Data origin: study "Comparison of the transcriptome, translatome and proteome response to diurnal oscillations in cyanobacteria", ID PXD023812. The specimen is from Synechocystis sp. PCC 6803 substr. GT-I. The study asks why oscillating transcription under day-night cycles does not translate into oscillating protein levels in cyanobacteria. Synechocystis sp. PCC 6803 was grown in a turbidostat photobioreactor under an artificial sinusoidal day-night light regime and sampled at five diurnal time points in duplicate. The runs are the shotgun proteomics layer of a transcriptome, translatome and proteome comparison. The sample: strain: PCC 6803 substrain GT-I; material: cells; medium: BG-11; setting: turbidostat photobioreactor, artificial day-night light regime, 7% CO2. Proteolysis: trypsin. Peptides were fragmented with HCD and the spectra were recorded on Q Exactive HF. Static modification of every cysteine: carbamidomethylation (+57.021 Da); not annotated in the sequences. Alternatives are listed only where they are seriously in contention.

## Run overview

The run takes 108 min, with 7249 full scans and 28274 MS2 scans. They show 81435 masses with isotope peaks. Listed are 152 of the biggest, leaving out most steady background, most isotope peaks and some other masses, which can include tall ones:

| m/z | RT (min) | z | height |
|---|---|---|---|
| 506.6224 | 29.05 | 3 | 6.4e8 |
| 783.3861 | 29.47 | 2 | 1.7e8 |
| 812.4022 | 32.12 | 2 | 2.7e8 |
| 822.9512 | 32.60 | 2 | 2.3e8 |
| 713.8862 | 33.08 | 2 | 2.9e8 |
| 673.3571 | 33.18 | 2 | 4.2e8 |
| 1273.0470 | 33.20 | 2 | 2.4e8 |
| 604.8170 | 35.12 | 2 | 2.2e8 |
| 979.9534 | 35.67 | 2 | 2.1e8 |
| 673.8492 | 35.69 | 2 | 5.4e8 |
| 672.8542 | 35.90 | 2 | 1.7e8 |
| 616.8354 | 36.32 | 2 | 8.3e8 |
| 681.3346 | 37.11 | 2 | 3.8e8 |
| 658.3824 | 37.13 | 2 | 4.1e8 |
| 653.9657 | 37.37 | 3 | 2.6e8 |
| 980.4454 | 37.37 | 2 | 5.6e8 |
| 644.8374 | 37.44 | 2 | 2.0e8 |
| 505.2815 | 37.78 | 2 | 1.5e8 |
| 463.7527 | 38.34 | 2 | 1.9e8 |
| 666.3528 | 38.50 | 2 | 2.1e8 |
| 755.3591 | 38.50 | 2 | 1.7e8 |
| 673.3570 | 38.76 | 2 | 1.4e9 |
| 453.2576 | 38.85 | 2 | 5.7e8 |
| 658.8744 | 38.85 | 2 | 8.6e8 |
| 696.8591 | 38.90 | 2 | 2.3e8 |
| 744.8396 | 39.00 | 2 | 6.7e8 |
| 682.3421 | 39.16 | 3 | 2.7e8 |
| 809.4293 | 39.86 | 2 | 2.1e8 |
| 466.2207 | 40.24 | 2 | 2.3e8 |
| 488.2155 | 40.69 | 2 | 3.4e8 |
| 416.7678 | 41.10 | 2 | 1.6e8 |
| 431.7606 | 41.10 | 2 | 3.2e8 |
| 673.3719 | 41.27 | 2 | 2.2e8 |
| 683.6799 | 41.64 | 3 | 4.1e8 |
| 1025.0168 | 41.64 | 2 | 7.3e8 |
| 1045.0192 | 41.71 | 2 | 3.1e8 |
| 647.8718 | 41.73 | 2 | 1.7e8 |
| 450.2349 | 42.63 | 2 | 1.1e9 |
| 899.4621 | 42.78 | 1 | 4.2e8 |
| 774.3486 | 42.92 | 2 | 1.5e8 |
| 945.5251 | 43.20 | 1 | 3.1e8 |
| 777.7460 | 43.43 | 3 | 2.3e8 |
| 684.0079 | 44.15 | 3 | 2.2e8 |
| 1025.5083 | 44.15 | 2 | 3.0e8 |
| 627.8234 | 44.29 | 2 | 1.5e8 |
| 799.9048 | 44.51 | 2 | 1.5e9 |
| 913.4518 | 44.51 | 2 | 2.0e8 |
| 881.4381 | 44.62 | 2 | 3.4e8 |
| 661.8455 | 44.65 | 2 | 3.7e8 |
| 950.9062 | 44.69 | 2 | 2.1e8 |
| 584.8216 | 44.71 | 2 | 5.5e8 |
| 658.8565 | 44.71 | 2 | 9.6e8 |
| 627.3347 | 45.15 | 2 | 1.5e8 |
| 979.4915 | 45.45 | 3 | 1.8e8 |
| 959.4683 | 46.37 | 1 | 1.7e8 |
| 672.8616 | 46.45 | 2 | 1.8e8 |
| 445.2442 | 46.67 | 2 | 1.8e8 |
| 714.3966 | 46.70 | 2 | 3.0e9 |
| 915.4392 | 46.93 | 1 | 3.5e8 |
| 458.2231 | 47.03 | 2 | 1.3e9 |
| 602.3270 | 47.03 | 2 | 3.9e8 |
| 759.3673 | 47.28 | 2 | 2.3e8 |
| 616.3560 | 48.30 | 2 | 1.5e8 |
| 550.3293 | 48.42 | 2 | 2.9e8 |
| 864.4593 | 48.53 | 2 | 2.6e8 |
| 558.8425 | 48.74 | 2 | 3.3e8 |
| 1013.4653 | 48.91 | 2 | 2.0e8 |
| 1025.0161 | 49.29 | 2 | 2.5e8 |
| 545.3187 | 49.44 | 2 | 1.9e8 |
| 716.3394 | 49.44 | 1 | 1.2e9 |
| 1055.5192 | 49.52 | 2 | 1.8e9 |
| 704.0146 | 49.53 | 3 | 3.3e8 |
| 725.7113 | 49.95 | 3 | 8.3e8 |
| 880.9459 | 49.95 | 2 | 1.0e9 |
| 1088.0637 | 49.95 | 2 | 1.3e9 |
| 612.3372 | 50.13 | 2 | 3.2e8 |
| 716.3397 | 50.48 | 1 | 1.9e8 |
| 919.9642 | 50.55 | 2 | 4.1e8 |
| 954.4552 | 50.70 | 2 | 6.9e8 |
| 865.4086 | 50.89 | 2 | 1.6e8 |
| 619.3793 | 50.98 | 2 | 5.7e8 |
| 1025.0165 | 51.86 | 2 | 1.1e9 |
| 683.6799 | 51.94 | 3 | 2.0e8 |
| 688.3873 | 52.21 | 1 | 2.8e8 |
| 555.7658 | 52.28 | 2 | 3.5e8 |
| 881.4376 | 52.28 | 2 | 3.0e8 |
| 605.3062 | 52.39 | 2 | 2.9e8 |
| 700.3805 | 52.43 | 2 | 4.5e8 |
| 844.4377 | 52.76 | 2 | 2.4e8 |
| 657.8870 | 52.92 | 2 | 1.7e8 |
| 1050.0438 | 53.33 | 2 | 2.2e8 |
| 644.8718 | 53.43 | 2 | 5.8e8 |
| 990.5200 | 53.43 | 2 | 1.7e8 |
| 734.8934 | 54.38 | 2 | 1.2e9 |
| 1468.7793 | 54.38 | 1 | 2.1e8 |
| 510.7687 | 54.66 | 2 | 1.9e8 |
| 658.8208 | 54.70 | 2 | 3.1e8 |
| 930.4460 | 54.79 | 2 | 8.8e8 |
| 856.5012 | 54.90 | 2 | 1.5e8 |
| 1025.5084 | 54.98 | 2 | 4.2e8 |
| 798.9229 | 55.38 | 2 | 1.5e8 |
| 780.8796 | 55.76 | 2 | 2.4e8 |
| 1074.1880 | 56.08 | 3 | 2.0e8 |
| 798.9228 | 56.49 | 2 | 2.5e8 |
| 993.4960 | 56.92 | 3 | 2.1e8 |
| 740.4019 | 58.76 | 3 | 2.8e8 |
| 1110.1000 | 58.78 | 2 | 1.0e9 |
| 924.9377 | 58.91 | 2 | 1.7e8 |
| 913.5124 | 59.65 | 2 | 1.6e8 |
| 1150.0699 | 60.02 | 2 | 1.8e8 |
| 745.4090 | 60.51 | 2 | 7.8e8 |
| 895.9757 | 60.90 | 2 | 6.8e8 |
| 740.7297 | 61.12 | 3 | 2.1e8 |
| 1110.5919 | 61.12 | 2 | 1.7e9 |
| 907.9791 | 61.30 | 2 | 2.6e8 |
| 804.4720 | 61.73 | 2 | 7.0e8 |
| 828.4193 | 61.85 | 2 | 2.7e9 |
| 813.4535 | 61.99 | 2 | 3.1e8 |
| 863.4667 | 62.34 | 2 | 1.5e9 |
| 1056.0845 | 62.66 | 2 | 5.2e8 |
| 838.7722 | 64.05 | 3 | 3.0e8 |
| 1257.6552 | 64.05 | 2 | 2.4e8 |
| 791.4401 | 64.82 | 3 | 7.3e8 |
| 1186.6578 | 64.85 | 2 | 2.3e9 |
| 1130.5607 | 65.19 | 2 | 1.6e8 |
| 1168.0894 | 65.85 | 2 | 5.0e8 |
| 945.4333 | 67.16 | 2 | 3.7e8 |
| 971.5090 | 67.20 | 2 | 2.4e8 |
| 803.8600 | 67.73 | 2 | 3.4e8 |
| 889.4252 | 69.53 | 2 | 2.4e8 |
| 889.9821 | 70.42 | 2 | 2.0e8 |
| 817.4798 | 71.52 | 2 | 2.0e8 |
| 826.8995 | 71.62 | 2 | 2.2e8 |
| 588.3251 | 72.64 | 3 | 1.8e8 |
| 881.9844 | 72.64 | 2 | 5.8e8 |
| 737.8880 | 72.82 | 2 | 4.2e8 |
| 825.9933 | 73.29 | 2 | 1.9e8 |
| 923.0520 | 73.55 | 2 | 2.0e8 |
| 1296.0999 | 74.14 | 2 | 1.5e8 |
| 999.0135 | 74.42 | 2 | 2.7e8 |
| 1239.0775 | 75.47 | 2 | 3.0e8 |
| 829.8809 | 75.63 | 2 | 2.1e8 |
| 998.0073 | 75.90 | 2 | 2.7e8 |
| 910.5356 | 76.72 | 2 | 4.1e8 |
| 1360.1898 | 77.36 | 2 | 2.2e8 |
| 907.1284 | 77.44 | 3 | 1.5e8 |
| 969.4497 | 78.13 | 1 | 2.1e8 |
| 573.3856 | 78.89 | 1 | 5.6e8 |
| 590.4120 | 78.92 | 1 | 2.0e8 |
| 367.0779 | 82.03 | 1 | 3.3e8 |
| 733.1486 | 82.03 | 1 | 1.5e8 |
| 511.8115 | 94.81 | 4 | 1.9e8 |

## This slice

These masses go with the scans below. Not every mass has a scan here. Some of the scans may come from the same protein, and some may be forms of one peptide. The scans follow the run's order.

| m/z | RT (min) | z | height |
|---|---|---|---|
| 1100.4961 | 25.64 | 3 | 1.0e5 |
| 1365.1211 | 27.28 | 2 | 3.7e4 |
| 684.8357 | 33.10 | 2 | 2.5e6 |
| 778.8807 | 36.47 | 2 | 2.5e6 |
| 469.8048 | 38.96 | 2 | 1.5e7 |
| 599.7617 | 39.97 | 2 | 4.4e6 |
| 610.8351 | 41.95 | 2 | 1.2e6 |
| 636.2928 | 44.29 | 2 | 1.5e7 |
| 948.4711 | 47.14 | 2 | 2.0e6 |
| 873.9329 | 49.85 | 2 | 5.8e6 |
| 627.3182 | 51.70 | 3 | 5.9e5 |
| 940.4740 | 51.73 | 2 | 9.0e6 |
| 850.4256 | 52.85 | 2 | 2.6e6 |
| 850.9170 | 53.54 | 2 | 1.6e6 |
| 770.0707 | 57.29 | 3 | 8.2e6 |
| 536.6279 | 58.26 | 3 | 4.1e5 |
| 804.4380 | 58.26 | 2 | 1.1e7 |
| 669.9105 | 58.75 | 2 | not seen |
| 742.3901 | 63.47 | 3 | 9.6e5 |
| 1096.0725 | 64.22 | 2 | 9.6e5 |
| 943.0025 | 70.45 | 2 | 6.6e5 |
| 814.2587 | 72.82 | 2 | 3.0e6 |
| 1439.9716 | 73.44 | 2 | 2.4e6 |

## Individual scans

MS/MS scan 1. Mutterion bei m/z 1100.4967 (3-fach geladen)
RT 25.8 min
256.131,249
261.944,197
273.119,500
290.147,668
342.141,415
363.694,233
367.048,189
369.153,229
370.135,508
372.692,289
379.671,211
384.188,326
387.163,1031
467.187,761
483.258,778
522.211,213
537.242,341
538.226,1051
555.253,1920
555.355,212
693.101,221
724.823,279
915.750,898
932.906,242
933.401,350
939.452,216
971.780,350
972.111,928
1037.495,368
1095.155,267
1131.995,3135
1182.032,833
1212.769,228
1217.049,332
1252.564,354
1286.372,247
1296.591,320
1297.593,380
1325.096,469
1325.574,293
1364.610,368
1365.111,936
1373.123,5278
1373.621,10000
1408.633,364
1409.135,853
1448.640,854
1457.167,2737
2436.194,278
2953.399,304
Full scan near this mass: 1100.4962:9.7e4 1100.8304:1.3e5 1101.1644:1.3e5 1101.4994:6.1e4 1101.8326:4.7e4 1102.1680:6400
Explained peaks:
y2 +DR: 290.147
y6++: 372.692
y14: 1448.640
y14++: 724.823
y18++: 933.401
y22++: 1131.995
y24++ +AV: 1217.049
y25++ +A: 1252.564
y28++ +PGS: 1373.123
y29++ +A: 1408.633
y30++ +P: 1457.167
b4: 273.119
b5 +N: 387.163
b7 +PA: 555.253
b13: 1037.495
y28-NH3++: 1364.610
b5-H2O: 369.153
b5-NH3: 370.135
b6-NH3: 467.187
b7-H2O: 537.242
b7-NH3: 538.226
internal-PGSAA: 384.188
internal-PGSAAV: 483.258
y28-NH3++ isotope: 1365.111
y28++ isotope: 1373.621
y29++ isotope: 1409.135
Top hit: SGGANPAPGSAAVPVSNNTSN[+0.9840]SSPSSSGN[+0.9840]RSPNDR (long shot, 35%) / SGGANPAPGSAAVPVSN[+0.9840]NTSNSSPSSSGN[+0.9840]RSPNDR (long shot, 25%) / SGGANPAPGSAAVPVSNNTSN[+0.9840]SSPSSSGNRSPN[+0.9840]DR (long shot, 10%) / SGGANPAPGSAAVPVSNN[+0.9840]TSNSSPSSSGN[+0.9840]RSPNDR (long shot, 10%) / something unlisted (long shot, 20%)
Same sequence; the site is what is uncertain.
Protein: N-acetylmuramoyl-L-alanine amidase (amiA, P73736), if the peptide is right

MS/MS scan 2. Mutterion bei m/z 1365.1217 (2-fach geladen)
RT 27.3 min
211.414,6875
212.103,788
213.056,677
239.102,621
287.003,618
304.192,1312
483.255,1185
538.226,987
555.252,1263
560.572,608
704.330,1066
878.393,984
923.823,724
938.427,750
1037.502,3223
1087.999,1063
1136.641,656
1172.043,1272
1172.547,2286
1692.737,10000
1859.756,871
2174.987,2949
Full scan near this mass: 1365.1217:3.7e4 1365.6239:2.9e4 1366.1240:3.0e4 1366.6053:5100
Explained peaks:
y7: 704.330
y9 +SS: 878.393
y17: 1692.737
y23: 2174.987
y23++: 1087.999
y25++ +PA: 1172.043
b7: 555.252
b12: 938.427
b13 +V: 1037.502
b7-NH3: 538.226
internal-NP: 212.103
internal-PGSAAV: 483.255
y25++ isotope: 1172.547
Top hit: SGGANPAPGSAAVPVSNNTSN[+0.9840]SSPSSSGNR (long shot, 30%) / SGGANPAPGSAAVPVSN[+0.9840]NTSNSSPSSSGNR (long shot, 15%) / SGGANPAPGSAAVPVSNN[+0.9840]TSNSSPSSSGNR (long shot, 15%) / something unlisted (toss-up, 40%)
Same sequence; the site is what is uncertain.
Protein: N-acetylmuramoyl-L-alanine amidase (amiA, P73736), if the peptide is right

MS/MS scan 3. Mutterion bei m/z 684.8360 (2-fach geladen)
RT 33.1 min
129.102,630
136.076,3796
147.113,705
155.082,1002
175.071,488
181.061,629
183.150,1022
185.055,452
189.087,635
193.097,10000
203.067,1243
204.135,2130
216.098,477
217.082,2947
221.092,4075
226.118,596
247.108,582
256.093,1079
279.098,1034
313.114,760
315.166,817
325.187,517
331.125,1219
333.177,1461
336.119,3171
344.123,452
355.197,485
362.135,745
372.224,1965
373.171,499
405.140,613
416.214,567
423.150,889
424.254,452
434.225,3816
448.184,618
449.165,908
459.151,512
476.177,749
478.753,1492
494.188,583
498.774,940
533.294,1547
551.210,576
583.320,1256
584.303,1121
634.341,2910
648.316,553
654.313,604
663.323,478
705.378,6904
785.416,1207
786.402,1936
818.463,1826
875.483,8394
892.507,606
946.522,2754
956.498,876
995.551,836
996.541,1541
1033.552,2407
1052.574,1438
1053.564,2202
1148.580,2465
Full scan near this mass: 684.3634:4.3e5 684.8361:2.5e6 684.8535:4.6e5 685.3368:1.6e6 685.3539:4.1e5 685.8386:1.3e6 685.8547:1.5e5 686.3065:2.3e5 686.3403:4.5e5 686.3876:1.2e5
Explained peaks:
y1 +K: 147.113
y2 +G: 204.135
y3 +E: 333.177
y4 +T: 434.225
y5 +V: 533.294
y6 +T: 634.341
y7 +A: 705.378
y8 +I: 818.463
y9 +G: 875.483
y10 +A: 946.522
y11 +S: 1033.552
y12 +D: 1148.580
b2 +GY: 221.092
b3 +D: 336.119
b4 +S: 423.150
b5 +A: 494.188
b6 +G: 551.210
y1-H2O: 129.102
y3-H2O: 315.166
y4-H2O: 416.214
b4-H2O: 405.140
b5-H2O: 476.177
a2: 193.097
internal-DS-CO: 175.071
internal-DS-H2O: 185.055
internal-DS: 203.067
internal-SAG: 216.098
internal-YD: 279.098
internal-DSAG: 331.125
immonium Y: 136.076
Top hit: GYDSAGIATVTEGK (near certain, 99%)
Protein: Glutamine--fructose-6-phosphate aminotransferase [isomerizing] (glmS, P72720)
Likely also present: TDVGPITTPNPQK (2+), giving b2 217.082, y3 372.224, b4 373.171, y5 583.320, y7 785.416, y9 995.551, y10 1052.574

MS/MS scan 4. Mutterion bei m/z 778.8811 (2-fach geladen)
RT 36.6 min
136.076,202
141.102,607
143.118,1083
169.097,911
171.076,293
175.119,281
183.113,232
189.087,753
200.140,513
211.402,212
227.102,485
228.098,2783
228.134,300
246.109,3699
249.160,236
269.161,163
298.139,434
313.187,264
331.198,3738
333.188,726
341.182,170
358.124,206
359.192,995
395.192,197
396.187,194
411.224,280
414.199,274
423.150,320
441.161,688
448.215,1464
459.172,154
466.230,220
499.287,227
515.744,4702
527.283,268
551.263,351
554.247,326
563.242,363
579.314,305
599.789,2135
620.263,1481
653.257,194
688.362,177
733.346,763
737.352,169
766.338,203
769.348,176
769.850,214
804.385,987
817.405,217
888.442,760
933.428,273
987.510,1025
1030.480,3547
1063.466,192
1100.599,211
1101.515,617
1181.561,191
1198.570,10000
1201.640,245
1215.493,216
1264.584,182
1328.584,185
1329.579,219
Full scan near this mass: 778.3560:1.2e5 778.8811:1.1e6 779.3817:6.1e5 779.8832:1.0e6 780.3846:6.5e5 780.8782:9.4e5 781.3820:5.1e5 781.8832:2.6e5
Explained peaks:
y1 +R: 175.119
y3 +AS: 333.188
y4 +D: 448.215
y5 +N[+0.9840]: 563.242
y6 +G: 620.263
y7 +I: 733.346
y8 +A: 804.385
y9 +E: 933.428
y10 +P: 1030.480
y10++: 515.744
y11 +A: 1101.515
y11++: 551.263
y12 +P: 1198.570
y12++: 599.789
b2 +TS: 189.087
b3 +G: 246.109
b4 +I: 359.192
b6 +PA: 527.283
b2-H2O: 171.076
b3-H2O: 228.098
b4-H2O: 341.182
a4: 331.198
a6: 499.287
internal-PA-CO: 141.102
internal-PA: 169.097
internal-PE: 227.102
internal-APE: 298.139
internal-PAPE: 395.192
internal-PEAI: 411.224
internal-PAPEA: 466.230
internal-PAPEAI: 579.314
Top hit: TSGIPAPEAIGN[+0.9840]DASR (near certain, 99%)
Protein: Virginiamycin B lyase (sll0173, Q55557)

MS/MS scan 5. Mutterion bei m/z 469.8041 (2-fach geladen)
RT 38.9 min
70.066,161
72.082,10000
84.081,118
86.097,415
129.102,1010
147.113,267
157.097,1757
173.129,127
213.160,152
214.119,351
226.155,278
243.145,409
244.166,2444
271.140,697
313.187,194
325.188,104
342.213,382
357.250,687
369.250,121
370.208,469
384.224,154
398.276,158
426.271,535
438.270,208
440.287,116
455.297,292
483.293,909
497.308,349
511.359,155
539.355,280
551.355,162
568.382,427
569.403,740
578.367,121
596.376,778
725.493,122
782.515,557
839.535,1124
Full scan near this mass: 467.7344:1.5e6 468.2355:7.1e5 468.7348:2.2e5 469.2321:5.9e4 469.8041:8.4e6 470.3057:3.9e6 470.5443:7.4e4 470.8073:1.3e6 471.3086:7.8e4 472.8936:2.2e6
Explained peaks:
y1 +K: 147.113
y2 +P: 244.166
y3 +L: 357.250
y5 +VL: 569.403
y7 +GV: 725.493
y8 +G: 782.515
y9 +G: 839.535
b2 +VG: 157.097
b3 +G: 214.119
b4 +G: 271.140
b5 +V: 370.208
y2-H2O: 226.155
a2: 129.102
a4: 243.145
a5: 342.213
internal-VL: 213.160
internal-GGVV: 313.187
internal-GVVL: 369.250
immonium P: 70.066
immonium V: 72.082
immonium K-NH3: 84.081
immonium L/I: 86.097
Top hit: VGGGVVLLPK (near certain, 99%)
Protein: N-acetylmuramoyl-L-alanine amidase (amiA, P73736)

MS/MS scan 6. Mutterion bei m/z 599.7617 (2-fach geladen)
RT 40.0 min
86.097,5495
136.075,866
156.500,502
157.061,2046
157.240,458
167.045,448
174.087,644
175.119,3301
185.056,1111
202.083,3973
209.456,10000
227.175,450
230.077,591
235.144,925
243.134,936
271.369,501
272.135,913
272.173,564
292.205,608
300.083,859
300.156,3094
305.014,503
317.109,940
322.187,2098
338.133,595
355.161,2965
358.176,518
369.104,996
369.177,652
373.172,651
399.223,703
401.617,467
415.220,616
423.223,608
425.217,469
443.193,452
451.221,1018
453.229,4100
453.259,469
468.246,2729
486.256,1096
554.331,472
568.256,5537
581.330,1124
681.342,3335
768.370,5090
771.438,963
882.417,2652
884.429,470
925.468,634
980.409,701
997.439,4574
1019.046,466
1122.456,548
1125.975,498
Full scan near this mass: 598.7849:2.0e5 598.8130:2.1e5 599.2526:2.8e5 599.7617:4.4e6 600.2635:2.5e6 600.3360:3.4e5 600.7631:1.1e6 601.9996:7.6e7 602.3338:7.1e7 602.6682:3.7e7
Explained peaks:
y1 +R: 175.119
y2 +F: 322.187
y3 +M: 453.229
y4 +D: 568.256
y5 +L: 681.342
y6 +S: 768.370
y7 +N: 882.417
y8 +D: 997.439
b2 +SN: 202.083
b3 +D: 317.109
y8-NH3: 980.409
b2-NH3: 185.056
b3-NH3: 300.083
a2: 174.087
internal-ND: 230.077
immonium L/I: 86.097
Top hit: SNDNSLDMFR (near certain, 99%)
Protein: Sll1911 protein (sll1911, P73253)

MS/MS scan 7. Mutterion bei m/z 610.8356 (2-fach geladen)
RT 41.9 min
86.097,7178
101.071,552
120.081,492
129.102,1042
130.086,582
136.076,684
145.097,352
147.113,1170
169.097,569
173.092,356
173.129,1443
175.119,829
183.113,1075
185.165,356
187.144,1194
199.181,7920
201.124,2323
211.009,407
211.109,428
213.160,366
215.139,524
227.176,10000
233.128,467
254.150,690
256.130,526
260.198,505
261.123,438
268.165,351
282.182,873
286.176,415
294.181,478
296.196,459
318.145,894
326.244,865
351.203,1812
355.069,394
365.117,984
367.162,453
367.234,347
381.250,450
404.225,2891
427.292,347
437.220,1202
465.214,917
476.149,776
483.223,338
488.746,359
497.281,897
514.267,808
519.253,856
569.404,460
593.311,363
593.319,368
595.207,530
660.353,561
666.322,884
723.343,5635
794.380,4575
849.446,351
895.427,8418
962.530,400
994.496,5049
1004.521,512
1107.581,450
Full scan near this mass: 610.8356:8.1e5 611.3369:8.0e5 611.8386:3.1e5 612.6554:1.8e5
Explained peaks:
y1 +R: 175.119
y4 +GTA: 404.225
y5 +D: 519.253
y6 +F: 666.322
y7 +G: 723.343
y8 +A: 794.380
y9 +T: 895.427
y10 +V: 994.496
y11 +L: 1107.581
b2 +LL: 227.176
b3 +V: 326.244
b4 +T: 427.292
y10-H2O++: 488.746
a2: 199.181
internal-TA-CO: 145.097
internal-TA: 173.092
internal-VT-CO: 173.129
internal-VT-H2O: 183.113
internal-LV-CO: 185.165
internal-VT: 201.124
internal-LV: 213.160
immonium L/I: 86.097
immonium F: 120.081
Top hit: LLVTAGFDGTAR (near certain, 99%)
Protein: Uncharacterized WD repeat-containing protein slr1410 (slr1410, P73595)

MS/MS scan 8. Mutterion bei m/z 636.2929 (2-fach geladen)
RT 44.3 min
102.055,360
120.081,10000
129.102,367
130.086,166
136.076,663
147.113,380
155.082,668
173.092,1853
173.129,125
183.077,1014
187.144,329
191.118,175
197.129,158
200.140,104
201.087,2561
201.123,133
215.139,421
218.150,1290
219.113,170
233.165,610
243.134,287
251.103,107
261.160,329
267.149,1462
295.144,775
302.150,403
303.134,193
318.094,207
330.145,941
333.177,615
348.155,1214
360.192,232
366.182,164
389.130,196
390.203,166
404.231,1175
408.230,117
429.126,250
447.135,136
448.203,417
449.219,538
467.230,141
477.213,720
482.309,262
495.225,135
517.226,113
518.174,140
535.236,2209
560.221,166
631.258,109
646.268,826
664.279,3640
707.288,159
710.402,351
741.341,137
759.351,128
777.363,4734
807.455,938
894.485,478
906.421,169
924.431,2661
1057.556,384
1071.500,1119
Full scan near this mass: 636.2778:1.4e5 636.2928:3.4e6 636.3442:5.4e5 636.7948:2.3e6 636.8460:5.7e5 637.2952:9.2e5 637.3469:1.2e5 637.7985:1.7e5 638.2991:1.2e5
Explained peaks:
y1 +K: 147.113
y2 +A: 218.150
y3 +D: 333.177
y4 +D: 448.203
y5 +S: 535.236
y6 +E: 664.279
y7 +L: 777.363
y8 +F: 924.431
y9 +F: 1071.500
b2 +EA: 201.087
b3 +F: 348.155
b4 +F: 495.225
y1-H2O: 129.102
y1-NH3: 130.086
y2-H2O: 200.140
y2-NH3: 201.123
y5-H2O: 517.226
y6-H2O: 646.268
y7-H2O: 759.351
y8-H2O: 906.421
b2-H2O: 183.077
b3-H2O: 330.145
b4-H2O: 477.213
a1: 102.055
a2: 173.092
a4: 467.230
internal-AF-CO: 191.118
internal-LE-CO: 215.139
internal-AF: 219.113
internal-FL-CO: 233.165
internal-LE: 243.134
internal-FL: 261.160
internal-FF-CO: 267.149
internal-FF: 295.144
internal-SDD: 318.094
internal-AFF: 366.182
internal-SDDA: 389.130
internal-FLE: 390.203
internal-FFL: 408.230
internal-ESDD: 447.135
immonium F: 120.081
Top hit: EAFFLESDDAK (near certain, 99%)
Protein: Sll1911 protein (sll1911, P73253)

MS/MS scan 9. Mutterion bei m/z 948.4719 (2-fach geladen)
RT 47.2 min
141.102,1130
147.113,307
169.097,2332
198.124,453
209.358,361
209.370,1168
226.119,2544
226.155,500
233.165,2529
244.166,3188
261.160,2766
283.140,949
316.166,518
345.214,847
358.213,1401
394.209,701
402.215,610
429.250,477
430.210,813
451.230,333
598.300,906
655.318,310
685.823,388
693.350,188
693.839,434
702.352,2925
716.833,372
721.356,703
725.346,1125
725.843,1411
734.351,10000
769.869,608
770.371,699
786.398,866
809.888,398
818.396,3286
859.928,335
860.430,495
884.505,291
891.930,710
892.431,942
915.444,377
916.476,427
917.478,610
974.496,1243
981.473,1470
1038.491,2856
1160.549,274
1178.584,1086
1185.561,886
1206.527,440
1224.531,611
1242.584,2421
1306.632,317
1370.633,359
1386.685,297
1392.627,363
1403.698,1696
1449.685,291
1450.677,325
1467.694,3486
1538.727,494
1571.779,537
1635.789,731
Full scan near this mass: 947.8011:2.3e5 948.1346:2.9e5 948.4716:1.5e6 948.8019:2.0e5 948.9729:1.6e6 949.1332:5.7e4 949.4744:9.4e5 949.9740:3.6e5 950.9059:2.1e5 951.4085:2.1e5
Explained peaks:
y1 +K: 147.113
y2 +P: 244.166
y3 +T: 345.214
y7: 721.356
y9 +PY: 981.473
y10 +G: 1038.491
y11 +F: 1185.561
y12 +G: 1242.584
y13 +Q: 1370.633
y13++: 685.823
y14 +P: 1467.694
y14++: 734.351
y15 +A: 1538.727
y15++: 769.869
y16 +P: 1635.789
y16++: 818.396
y17++ +F: 891.930
b2 +IF: 261.160
b3 +P: 358.213
b4 +A: 429.250
y2-H2O: 226.155
y9-CH4SO: 917.478
y10-CH4SO: 974.496
y12-CH4SO: 1178.584
y14-CH4SO: 1403.698
y14-H2O: 1449.685
y14-NH3: 1450.677
y14-CH4SO++: 702.352
y14-H2O++: 725.346
y14-NH3++: 725.843
y16-CH4SO: 1571.779
y16-CH4SO++: 786.398
y16-NH3++: 809.888
y17-CH4SO++: 859.928
a2: 233.165
precursor-CH4SO++: 916.476
internal-PA-CO: 141.102
internal-PA: 169.097
internal-PQ-CO: 198.124
internal-PQ: 226.119
internal-PQG: 283.140
internal-FPA: 316.166
internal-PAPQ: 394.209
internal-PQGF: 430.210
internal-PAPQG: 451.230
internal-PAPQGF: 598.300
y15++ isotope: 770.371
y17-CH4SO++ isotope: 860.430
y17++ isotope: 892.431
Top hit: IFPAPQGFGPYGM[+15.9949]TATPK (near certain, 99%)
Protein: Virginiamycin B lyase (sll0173, Q55557)

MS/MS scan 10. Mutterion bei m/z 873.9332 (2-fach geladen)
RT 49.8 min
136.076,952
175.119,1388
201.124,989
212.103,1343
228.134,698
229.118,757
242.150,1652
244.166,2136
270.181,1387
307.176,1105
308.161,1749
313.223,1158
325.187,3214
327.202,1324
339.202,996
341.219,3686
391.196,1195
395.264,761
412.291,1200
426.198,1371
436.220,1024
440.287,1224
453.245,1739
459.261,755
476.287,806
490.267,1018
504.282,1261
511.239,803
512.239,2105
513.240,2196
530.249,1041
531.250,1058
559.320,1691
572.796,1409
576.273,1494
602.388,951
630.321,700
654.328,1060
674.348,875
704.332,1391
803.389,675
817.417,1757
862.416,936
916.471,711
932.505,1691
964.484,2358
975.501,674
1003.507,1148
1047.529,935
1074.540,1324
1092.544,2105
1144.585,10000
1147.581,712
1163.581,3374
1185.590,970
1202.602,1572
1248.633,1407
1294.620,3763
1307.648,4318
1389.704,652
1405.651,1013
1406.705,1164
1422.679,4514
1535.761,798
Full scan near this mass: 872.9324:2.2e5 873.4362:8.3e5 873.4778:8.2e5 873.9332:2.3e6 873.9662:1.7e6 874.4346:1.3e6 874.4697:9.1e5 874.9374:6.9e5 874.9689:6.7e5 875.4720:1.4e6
Explained peaks:
y1 +R: 175.119
y3 +TD: 391.196
y5 +GQ: 576.273
y6 +Q: 704.332
y7 +L: 817.417
y8 +F: 964.484
y9 +Q: 1092.544
y10 +A: 1163.581
y11 +M: 1294.620
y12 +Q: 1422.679
y13 +I: 1535.761
b2 +NP: 212.103
b3 +I: 325.187
b4 +Q: 453.245
y9-H2O: 1074.540
y12-NH3: 1405.651
b3-H2O: 307.176
b3-NH3: 308.161
b4-NH3: 436.220
internal-PIQ: 339.202
Top hit: NPIQMAQFLQGQTDR (near certain, 99%)
Protein: Isoaspartyl peptidase/L-asparaginase (sll0422, P74383)
Likely also present: LGINVTTAISGEEALEK (2+), giving y8 862.416, y9 975.501, y11 1147.581, y12 1248.633

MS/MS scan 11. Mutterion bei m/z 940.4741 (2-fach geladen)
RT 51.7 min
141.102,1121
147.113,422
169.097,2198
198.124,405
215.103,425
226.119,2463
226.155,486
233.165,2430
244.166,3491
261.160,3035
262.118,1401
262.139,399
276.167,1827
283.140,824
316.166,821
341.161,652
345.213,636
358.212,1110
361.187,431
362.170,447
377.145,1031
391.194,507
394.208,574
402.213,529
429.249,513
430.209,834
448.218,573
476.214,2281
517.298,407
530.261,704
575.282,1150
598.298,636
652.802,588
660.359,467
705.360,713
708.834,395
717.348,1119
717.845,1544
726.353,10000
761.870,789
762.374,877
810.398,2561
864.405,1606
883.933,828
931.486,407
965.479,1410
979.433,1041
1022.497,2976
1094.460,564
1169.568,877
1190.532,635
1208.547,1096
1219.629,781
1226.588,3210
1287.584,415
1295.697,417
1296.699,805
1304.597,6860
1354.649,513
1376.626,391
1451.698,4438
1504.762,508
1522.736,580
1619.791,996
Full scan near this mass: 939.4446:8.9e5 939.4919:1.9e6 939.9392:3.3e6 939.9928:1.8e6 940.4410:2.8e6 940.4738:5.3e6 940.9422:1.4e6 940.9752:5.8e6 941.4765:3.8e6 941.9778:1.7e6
Relative to scan 9, the neutral mass is about 16.00 Da lighter. The peaks in common include that scan's b2, b3, b4, y1, y2 and y3. Moved by the same mass: scan 9's y7 to 705.360, y9 to 965.479, y10 to 1022.497, y11 to 1169.568, y12 to 1226.588.
Explained peaks:
y1 +K: 147.113
y2 +P: 244.166
y3 +T: 345.213
y5 +TA: 517.298
y7 +GM: 705.360
y9 +PY: 965.479
y10 +G: 1022.497
y11 +F: 1169.568
y12 +G: 1226.588
y13 +Q: 1354.649
y14 +P: 1451.698
y14++: 726.353
y15 +A: 1522.736
y15++: 761.870
y16 +P: 1619.791
y16++: 810.398
y17++ +F: 883.933
b2 +IF: 261.160
b3 +P: 358.212
b4 +A: 429.249
y2-H2O: 226.155
y14-H2O++: 717.348
y14-NH3++: 717.845
a2: 233.165
internal-PA-CO: 141.102
internal-PA: 169.097
internal-PQ-CO: 198.124
internal-PQ: 226.119
internal-GFG: 262.118
internal-PQG: 283.140
internal-FPA: 316.166
internal-PAPQ: 394.208
internal-PQGF: 430.209
internal-PAPQGF: 598.298
y15++ isotope: 762.374
Top hit: IFPAPQGFGPYGMTATPK (near certain, 99%)
Protein: Virginiamycin B lyase (sll0173, Q55557)

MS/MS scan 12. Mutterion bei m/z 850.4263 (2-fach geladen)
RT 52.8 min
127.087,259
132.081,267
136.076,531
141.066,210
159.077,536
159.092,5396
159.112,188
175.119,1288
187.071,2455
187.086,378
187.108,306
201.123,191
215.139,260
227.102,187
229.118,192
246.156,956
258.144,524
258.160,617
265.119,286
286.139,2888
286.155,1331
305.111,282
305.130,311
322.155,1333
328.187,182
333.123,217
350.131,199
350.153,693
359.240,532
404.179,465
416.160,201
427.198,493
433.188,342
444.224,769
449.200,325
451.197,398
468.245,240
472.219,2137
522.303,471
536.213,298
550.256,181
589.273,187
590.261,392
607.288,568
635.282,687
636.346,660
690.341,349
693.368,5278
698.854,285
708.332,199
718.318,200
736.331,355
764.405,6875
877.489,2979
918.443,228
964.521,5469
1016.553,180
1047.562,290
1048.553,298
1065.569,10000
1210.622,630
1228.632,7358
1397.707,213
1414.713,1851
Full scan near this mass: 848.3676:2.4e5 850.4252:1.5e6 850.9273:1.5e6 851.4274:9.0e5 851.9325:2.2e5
Explained peaks:
y1 +R: 175.119
y2 +A: 246.156
y3 +I: 359.240
y4 +Y: 522.303
y5 +N: 636.346
y6 +G: 693.368
y7 +A: 764.405
y8 +L: 877.489
y9 +S: 964.521
y10 +T: 1065.569
y11 +Y: 1228.632
y12 +W: 1414.713
b2 +GE: 187.071
b3 +V: 286.139
b4 +W: 472.219
b5 +Y: 635.282
b6 +T: 736.331
y10-H2O: 1047.562
y11-H2O: 1210.622
y12-H2O++: 698.854
b6-H2O: 718.318
b8-H2O: 918.443
a2: 159.077
a3: 258.144
a4: 444.224
a5: 607.288
a6: 708.332
internal-SL: 201.123
internal-EV: 229.118
internal-VW-CO: 258.160
internal-YT: 265.119
internal-VW: 286.155
internal-WYT-H2O: 433.188
internal-WYT: 451.197
immonium Y: 136.076
immonium W: 159.092
Top hit: GEVWYTSLAGNYIAR (near certain, 99%)
Protein: Virginiamycin B lyase (sll0173, Q55557)

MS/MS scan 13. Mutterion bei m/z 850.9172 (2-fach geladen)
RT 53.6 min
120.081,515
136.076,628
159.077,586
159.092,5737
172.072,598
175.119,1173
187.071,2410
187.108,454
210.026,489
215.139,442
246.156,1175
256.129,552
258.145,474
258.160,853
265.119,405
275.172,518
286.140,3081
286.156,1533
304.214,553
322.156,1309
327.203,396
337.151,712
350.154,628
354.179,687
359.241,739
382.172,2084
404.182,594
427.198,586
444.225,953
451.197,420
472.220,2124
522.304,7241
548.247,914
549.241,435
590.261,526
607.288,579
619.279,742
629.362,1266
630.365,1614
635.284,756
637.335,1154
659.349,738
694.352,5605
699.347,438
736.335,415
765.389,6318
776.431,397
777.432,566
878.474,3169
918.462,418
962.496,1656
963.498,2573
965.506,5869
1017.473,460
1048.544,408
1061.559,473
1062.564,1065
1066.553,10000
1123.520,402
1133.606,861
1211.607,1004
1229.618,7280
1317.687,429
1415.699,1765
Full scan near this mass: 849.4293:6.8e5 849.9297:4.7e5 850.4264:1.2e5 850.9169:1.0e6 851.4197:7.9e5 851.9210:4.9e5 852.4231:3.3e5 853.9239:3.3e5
Relative to scan 12, this peptide measures about 0.98 Da heavier. Shared peaks include scan 12's b3, b4, b5, b6, y1, y2, y3 and y4. Moved by the same mass: that scan's y5 to 637.335, y6 to 694.352, y7 to 765.389, y8 to 878.474, y9 to 965.506.
Explained peaks:
y1 +R: 175.119
y2 +A: 246.156
y3 +I: 359.241
y4 +Y: 522.304
y5 +N[+0.9840]: 637.335
y6 +G: 694.352
y7 +A: 765.389
y8 +L: 878.474
y9 +S: 965.506
y10 +T: 1066.553
y11 +Y: 1229.618
y12 +W: 1415.699
b2 +GE: 187.071
b3 +V: 286.140
b4 +W: 472.220
b5 +Y: 635.284
b6 +T: 736.335
y10-H2O: 1048.544
y11-H2O: 1211.607
y12-H2O++: 699.347
a2: 159.077
a3: 258.145
a4: 444.225
a5: 607.288
internal-VW-CO: 258.160
internal-YT: 265.119
internal-VW: 286.156
internal-WYT: 451.197
immonium Y: 136.076
immonium W: 159.092
Top hit: GEVWYTSLAGN[+0.9840]YIAR (near certain, 99%)
Protein: Virginiamycin B lyase (sll0173, Q55557)

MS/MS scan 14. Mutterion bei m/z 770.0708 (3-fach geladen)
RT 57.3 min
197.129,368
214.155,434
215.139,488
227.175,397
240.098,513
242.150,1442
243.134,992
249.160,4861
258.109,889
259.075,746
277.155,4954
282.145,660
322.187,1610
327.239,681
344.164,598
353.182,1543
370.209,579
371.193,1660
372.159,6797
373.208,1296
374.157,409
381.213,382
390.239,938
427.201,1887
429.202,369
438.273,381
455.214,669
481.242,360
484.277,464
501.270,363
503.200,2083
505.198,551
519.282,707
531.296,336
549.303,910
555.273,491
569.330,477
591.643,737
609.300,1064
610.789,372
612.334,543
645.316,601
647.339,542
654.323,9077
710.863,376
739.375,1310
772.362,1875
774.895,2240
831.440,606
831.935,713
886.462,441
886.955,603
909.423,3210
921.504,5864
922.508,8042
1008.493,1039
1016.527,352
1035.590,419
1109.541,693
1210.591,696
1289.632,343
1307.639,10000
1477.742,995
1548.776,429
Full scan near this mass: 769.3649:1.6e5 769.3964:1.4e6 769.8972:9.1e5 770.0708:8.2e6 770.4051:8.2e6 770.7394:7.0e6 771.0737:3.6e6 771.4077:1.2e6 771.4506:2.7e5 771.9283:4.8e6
Explained peaks:
y2 +FR: 322.187
y5 +ASE: 609.300
y6 +Y: 772.362
y7 +H: 909.423
y7++: 455.214
y8 +V: 1008.493
y9 +T: 1109.541
y9++: 555.273
y10 +T: 1210.591
y11 +P: 1307.639
y11++: 654.323
y12++ +I: 710.863
y13 +G: 1477.742
y13++: 739.375
y14 +A: 1548.776
y14++: 774.895
y15++ +L: 831.440
y18++ +LEQ: 1016.527
b2 +YL: 277.155
b3 +L: 390.239
b4 +E: 519.282
b5 +Q: 647.339
y11-H2O: 1289.632
y11-H2O++: 645.316
y16-H2O++: 886.462
y16-NH3++: 886.955
b4-H2O: 501.270
a2: 249.160
internal-QL-CO: 214.155
internal-LE-CO: 215.139
internal-LL: 227.175
internal-EQ-H2O: 240.098
internal-QL: 242.150
internal-LE: 243.134
internal-EQ: 258.109
internal-LEQ-H2O: 353.182
internal-QLAG: 370.209
internal-LEQ: 371.193
internal-LLEQ: 484.277
y15++ isotope: 831.935
Top hit: YLLEQLAGIPTTVHYASEFR (near certain, 99%)
Protein: Glutamine--fructose-6-phosphate aminotransferase [isomerizing] (glmS, P72720)

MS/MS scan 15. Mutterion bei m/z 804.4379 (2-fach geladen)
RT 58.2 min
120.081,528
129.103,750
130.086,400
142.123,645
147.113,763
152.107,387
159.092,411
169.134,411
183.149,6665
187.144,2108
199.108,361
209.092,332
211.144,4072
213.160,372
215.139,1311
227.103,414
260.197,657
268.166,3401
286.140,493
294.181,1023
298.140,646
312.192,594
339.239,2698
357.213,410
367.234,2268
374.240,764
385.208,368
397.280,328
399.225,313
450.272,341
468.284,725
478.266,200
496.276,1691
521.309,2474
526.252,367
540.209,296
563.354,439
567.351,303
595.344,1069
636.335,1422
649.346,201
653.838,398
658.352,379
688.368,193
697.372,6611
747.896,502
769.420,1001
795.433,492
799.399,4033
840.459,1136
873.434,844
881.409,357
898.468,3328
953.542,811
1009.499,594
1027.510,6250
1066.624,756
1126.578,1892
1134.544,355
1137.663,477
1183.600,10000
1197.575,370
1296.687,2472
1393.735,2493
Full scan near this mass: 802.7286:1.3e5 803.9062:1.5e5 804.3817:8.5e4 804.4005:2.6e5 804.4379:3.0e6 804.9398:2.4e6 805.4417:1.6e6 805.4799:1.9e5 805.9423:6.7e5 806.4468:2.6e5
Explained peaks:
y1 +K: 147.113
y2 +L: 260.197
y3 +N: 374.240
y4 +F: 521.309
y5 +D: 636.335
y6 +Y: 799.399
y7 +V: 898.468
y8 +E: 1027.510
y9 +V: 1126.578
y10 +G: 1183.600
y11 +L: 1296.687
y12 +P: 1393.735
y12++: 697.372
y13++ +T: 747.896
b2 +LT: 215.139
b3 +P: 312.192
y1-H2O: 129.103
y1-NH3: 130.086
y3-NH3: 357.213
y8-H2O: 1009.499
y12-H2O++: 688.368
b3-H2O: 294.181
b6-H2O: 563.354
a2: 187.144
precursor-H2O++: 795.433
internal-PL-CO: 183.149
internal-TP: 199.108
internal-PL: 211.144
internal-PLG: 268.166
internal-PLGV: 367.234
internal-GVEV: 385.208
internal-LGVE: 399.225
internal-PLGVE: 496.276
internal-YDFN: 540.209
internal-PLGVEV: 595.344
immonium F: 120.081
Top hit: LTPLGVEVYDFNLK (near certain, 99%)
Protein: Glutamine--fructose-6-phosphate aminotransferase [isomerizing] (glmS, P72720)
Likely also present: VGEWALLAPESIAPR (2+), giving b3 286.140, b7 769.420, b8 840.459, y9 953.542, y10 1066.624, y11 1137.663

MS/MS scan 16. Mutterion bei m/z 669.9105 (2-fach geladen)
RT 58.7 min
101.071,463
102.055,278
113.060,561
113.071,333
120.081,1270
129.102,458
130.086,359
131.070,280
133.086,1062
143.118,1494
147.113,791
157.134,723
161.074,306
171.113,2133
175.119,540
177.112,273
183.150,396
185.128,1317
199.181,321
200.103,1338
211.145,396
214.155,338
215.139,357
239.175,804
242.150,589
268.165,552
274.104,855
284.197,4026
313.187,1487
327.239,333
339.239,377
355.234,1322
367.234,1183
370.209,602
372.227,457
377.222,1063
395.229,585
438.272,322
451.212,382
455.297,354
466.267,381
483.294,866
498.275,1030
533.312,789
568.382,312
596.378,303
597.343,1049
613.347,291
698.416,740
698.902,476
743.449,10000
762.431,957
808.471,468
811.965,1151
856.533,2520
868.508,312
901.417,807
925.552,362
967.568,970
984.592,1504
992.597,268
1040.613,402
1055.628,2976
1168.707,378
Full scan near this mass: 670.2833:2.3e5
Explained peaks:
y1 +K: 147.113
y3 +MV: 377.222
y5 +GV: 533.312
y7 +PL: 743.449
y7++: 372.227
y8 +I: 856.533
y9 +Q: 984.592
y10 +A: 1055.628
y11 +I: 1168.707
b2 +GL: 171.113
b3 +I: 284.197
b4 +A: 355.234
b5 +Q: 483.294
b6 +I: 596.378
y1-H2O: 129.102
y1-NH3: 130.086
y9-NH3: 967.568
b5-NH3: 466.267
a2: 143.118
a4: 327.239
a5: 455.297
a6: 568.382
internal-IA-CO: 157.134
internal-IP-CO: 183.150
internal-IA: 185.128
internal-AQ: 200.103
internal-IP: 211.145
internal-QI-CO: 214.155
internal-QI: 242.150
internal-PLG: 268.165
internal-IAQ: 313.187
internal-PLGV: 367.234
internal-PLGVM: 498.275
internal-PLGVMV: 597.343
immonium Q: 101.071
Top hit: GLIAQIPLGVMVK (near certain, 99%)
Protein: Sll0072 protein (sll0072, Q55133)

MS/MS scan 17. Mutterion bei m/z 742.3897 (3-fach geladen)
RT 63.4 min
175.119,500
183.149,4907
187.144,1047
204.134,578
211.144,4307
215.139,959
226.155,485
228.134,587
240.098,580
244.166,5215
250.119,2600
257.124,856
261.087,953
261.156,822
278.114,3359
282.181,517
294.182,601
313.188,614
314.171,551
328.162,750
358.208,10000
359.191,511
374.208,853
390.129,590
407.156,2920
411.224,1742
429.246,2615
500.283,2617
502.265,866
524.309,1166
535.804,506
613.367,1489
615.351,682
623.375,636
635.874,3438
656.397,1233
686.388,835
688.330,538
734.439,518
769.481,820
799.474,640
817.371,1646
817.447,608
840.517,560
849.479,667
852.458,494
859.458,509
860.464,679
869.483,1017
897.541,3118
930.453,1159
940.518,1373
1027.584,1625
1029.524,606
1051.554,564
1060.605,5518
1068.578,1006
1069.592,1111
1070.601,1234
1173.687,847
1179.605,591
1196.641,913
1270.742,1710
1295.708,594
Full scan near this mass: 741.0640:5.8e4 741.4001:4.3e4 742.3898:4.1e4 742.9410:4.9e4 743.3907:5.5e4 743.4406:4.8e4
Explained peaks:
y2 +GK: 204.134
y3 +G: 261.156
y4 +P: 358.208
y5 +A: 429.246
y6 +A: 500.283
y7 +I: 613.367
y9 +QQ: 869.483
y10 +A: 940.518
y11 +Q: 1068.578
y12 +Q: 1196.641
y13 +V: 1295.708
b2 +NY: 278.114
b3 +E: 407.156
b6 +PLA: 688.330
b7 +E: 817.371
b8 +I: 930.453
b9 +V: 1029.524
y9-NH3: 852.458
y11-NH3: 1051.554
y12-NH3: 1179.605
b2-NH3: 261.087
b3-NH3: 390.129
a2: 250.119
internal-PL-CO: 183.149
internal-PL: 211.144
internal-VQ: 228.134
internal-QQ: 257.124
internal-PLA: 282.181
internal-QIA: 313.188
internal-LAE: 314.171
internal-QQA: 328.162
internal-EPLA: 411.224
internal-PLAEI: 524.309
internal-PLAEIV: 623.375
Top hit: NYEPLAEIVQQAQQIAAPGGK (near certain, 99%)
Protein: Ornithine carbamoyltransferase (argF, Q55497)

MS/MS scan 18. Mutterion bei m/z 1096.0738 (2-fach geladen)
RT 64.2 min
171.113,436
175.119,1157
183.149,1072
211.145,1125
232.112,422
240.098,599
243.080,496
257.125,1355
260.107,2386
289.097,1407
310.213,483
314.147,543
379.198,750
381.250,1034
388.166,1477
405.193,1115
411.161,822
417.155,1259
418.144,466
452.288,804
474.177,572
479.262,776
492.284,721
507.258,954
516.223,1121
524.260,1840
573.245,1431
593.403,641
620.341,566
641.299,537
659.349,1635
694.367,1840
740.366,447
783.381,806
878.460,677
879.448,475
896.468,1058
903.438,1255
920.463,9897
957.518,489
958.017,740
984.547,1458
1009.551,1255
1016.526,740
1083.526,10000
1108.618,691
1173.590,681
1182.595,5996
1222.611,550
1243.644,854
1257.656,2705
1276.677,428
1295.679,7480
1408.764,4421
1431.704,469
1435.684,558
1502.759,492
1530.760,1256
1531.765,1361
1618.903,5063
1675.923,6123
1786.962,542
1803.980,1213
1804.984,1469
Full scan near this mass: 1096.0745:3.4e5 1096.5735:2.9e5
Explained peaks:
y1 +R: 175.119
y3 +WY: 524.260
y5 +GI: 694.367
y7 +PE: 920.463
y8 +Y: 1083.526
y9 +V: 1182.595
y10 +L: 1295.679
y11 +L: 1408.764
y13 +PI: 1618.903
y14 +G: 1675.923
y15 +Q: 1803.980
b2 +VC: 260.107
b3 +Q: 388.166
b4 +Q: 516.223
b5 +G: 573.245
b7 +PI: 783.381
b8 +L: 896.468
b9 +L: 1009.551
b10 +V: 1108.618
y7-NH3: 903.438
y15-NH3: 1786.962
y16-H2O++: 957.518
y16-NH3++: 958.017
b8-H2O: 878.460
b8-NH3: 879.448
a2: 232.112
internal-GI: 171.113
internal-PI-CO: 183.149
internal-PI: 211.145
internal-QQ: 257.125
internal-CQ: 289.097
internal-QQG: 314.147
internal-GPIL: 381.250
internal-CQQ: 417.155
internal-CQQG: 474.177
y15 isotope: 1804.984
Top hit: VCQQGPILLVYPEGIWYR (near certain, 99%)
Protein: Sll1584 protein (sll1584, P73195)

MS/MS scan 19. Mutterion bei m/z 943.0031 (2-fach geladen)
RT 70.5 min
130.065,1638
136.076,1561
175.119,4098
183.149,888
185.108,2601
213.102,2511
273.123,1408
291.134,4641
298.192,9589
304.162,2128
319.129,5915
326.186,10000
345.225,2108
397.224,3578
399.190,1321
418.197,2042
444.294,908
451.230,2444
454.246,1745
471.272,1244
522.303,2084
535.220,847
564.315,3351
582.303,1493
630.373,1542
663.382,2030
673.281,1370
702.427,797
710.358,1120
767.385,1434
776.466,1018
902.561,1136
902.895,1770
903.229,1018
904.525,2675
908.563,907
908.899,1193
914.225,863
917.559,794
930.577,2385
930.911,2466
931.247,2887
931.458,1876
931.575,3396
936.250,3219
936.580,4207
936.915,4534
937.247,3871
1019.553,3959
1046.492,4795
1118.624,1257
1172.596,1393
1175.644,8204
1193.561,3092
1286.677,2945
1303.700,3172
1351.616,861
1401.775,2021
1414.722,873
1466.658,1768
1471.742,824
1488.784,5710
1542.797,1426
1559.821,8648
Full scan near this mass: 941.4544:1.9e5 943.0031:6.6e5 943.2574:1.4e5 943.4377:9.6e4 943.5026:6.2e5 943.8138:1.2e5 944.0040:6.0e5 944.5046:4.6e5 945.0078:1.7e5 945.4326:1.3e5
Explained peaks:
y1 +R: 175.119
y2 +E: 304.162
y3 +F: 451.230
y4 +L: 564.315
y5 +V: 663.382
y6 +I: 776.466
y7 +Q: 904.525
y8 +D: 1019.553
y9 +V: 1118.624
y10 +G: 1175.644
y11 +Q: 1303.700
y13 +GQ: 1488.784
y14 +A: 1559.821
b2 +[+26.0157]-IW: 326.186
b3 +A: 397.224
b4 +G: 454.246
b5 +Q: 582.303
b6 +Q: 710.358
b7 +G: 767.385
y11-NH3: 1286.677
y12-NH3: 1414.722
y14-NH3: 1542.797
a2: 298.192
Top hit: [+26.0157]-IWAGQQGVDQIVLFER (very likely, 85%) / something unlisted (long shot, 15%)
Protein: Virginiamycin B lyase (sll0173, Q55557)

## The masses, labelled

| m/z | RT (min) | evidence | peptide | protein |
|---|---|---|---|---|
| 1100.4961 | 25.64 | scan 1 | SGGANPAPGSAAVPVSNNTSN[+0.9840]SSPSSSGN[+0.9840]RSPNDR (only a guess) | amiA, if the peptide is right |
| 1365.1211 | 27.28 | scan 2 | SGGANPAPGSAAVPVSNNTSN[+0.9840]SSPSSSGNR (only a guess) | amiA, if the peptide is right |
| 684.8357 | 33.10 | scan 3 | GYDSAGIATVTEGK | glmS |
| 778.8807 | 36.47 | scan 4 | TSGIPAPEAIGN[+0.9840]DASR | Virginiamycin B lyase (Q55557) |
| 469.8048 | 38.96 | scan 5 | VGGGVVLLPK | amiA |
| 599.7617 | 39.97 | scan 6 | SNDNSLDMFR | Sll1911 protein (P73253) |
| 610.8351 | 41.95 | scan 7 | LLVTAGFDGTAR | slr1410 |
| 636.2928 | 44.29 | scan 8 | EAFFLESDDAK | Sll1911 protein (P73253) |
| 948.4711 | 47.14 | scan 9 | IFPAPQGFGPYGM[+15.9949]TATPK | Virginiamycin B lyase (Q55557) |
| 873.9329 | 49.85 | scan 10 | NPIQMAQFLQGQTDR | sll0422 |
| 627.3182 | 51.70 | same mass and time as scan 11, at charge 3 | IFPAPQGFGPYGMTATPK | Virginiamycin B lyase (Q55557) |
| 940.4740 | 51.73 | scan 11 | IFPAPQGFGPYGMTATPK | Virginiamycin B lyase (Q55557) |
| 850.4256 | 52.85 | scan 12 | GEVWYTSLAGNYIAR | Virginiamycin B lyase (Q55557) |
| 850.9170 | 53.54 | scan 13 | GEVWYTSLAGN[+0.9840]YIAR | Virginiamycin B lyase (Q55557) |
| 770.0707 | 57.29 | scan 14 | YLLEQLAGIPTTVHYASEFR | glmS |
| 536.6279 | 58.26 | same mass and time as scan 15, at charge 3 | LTPLGVEVYDFNLK | glmS |
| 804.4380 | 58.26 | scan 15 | LTPLGVEVYDFNLK | glmS |
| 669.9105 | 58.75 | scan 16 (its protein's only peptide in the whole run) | GLIAQIPLGVMVK | Sll0072 protein (Q55133) (rests on one peptide) |
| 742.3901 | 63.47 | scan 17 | NYEPLAEIVQQAQQIAAPGGK | argF |
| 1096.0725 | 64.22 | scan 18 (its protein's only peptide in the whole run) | VCQQGPILLVYPEGIWYR | Sll1584 protein (P73195) (rests on one peptide) |
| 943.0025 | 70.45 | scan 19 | [+26.0157]-IWAGQQGVDQIVLFER | Virginiamycin B lyase (Q55557) |
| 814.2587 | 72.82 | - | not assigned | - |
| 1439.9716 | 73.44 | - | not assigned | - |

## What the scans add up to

- Scans 3, 14 and 15: 3 peptides of Glutamine--fructose-6-phosphate aminotransferase [isomerizing] (glmS, P72720). These scans cover residues 28-41, 222-235 and 326-345 of its 631 residues.
- Scans 4, 9, 11, 12, 13 and 19: 4 peptides of Virginiamycin B lyase (sll0173, Q55557). These scans cover residues 36-51, 186-218 and 335-350 of its 352 residues.
- Scans 6 and 8: 2 peptides of Sll1911 protein (sll1911, P73253). These scans cover residues 30-40 and 111-120 of its 128 residues.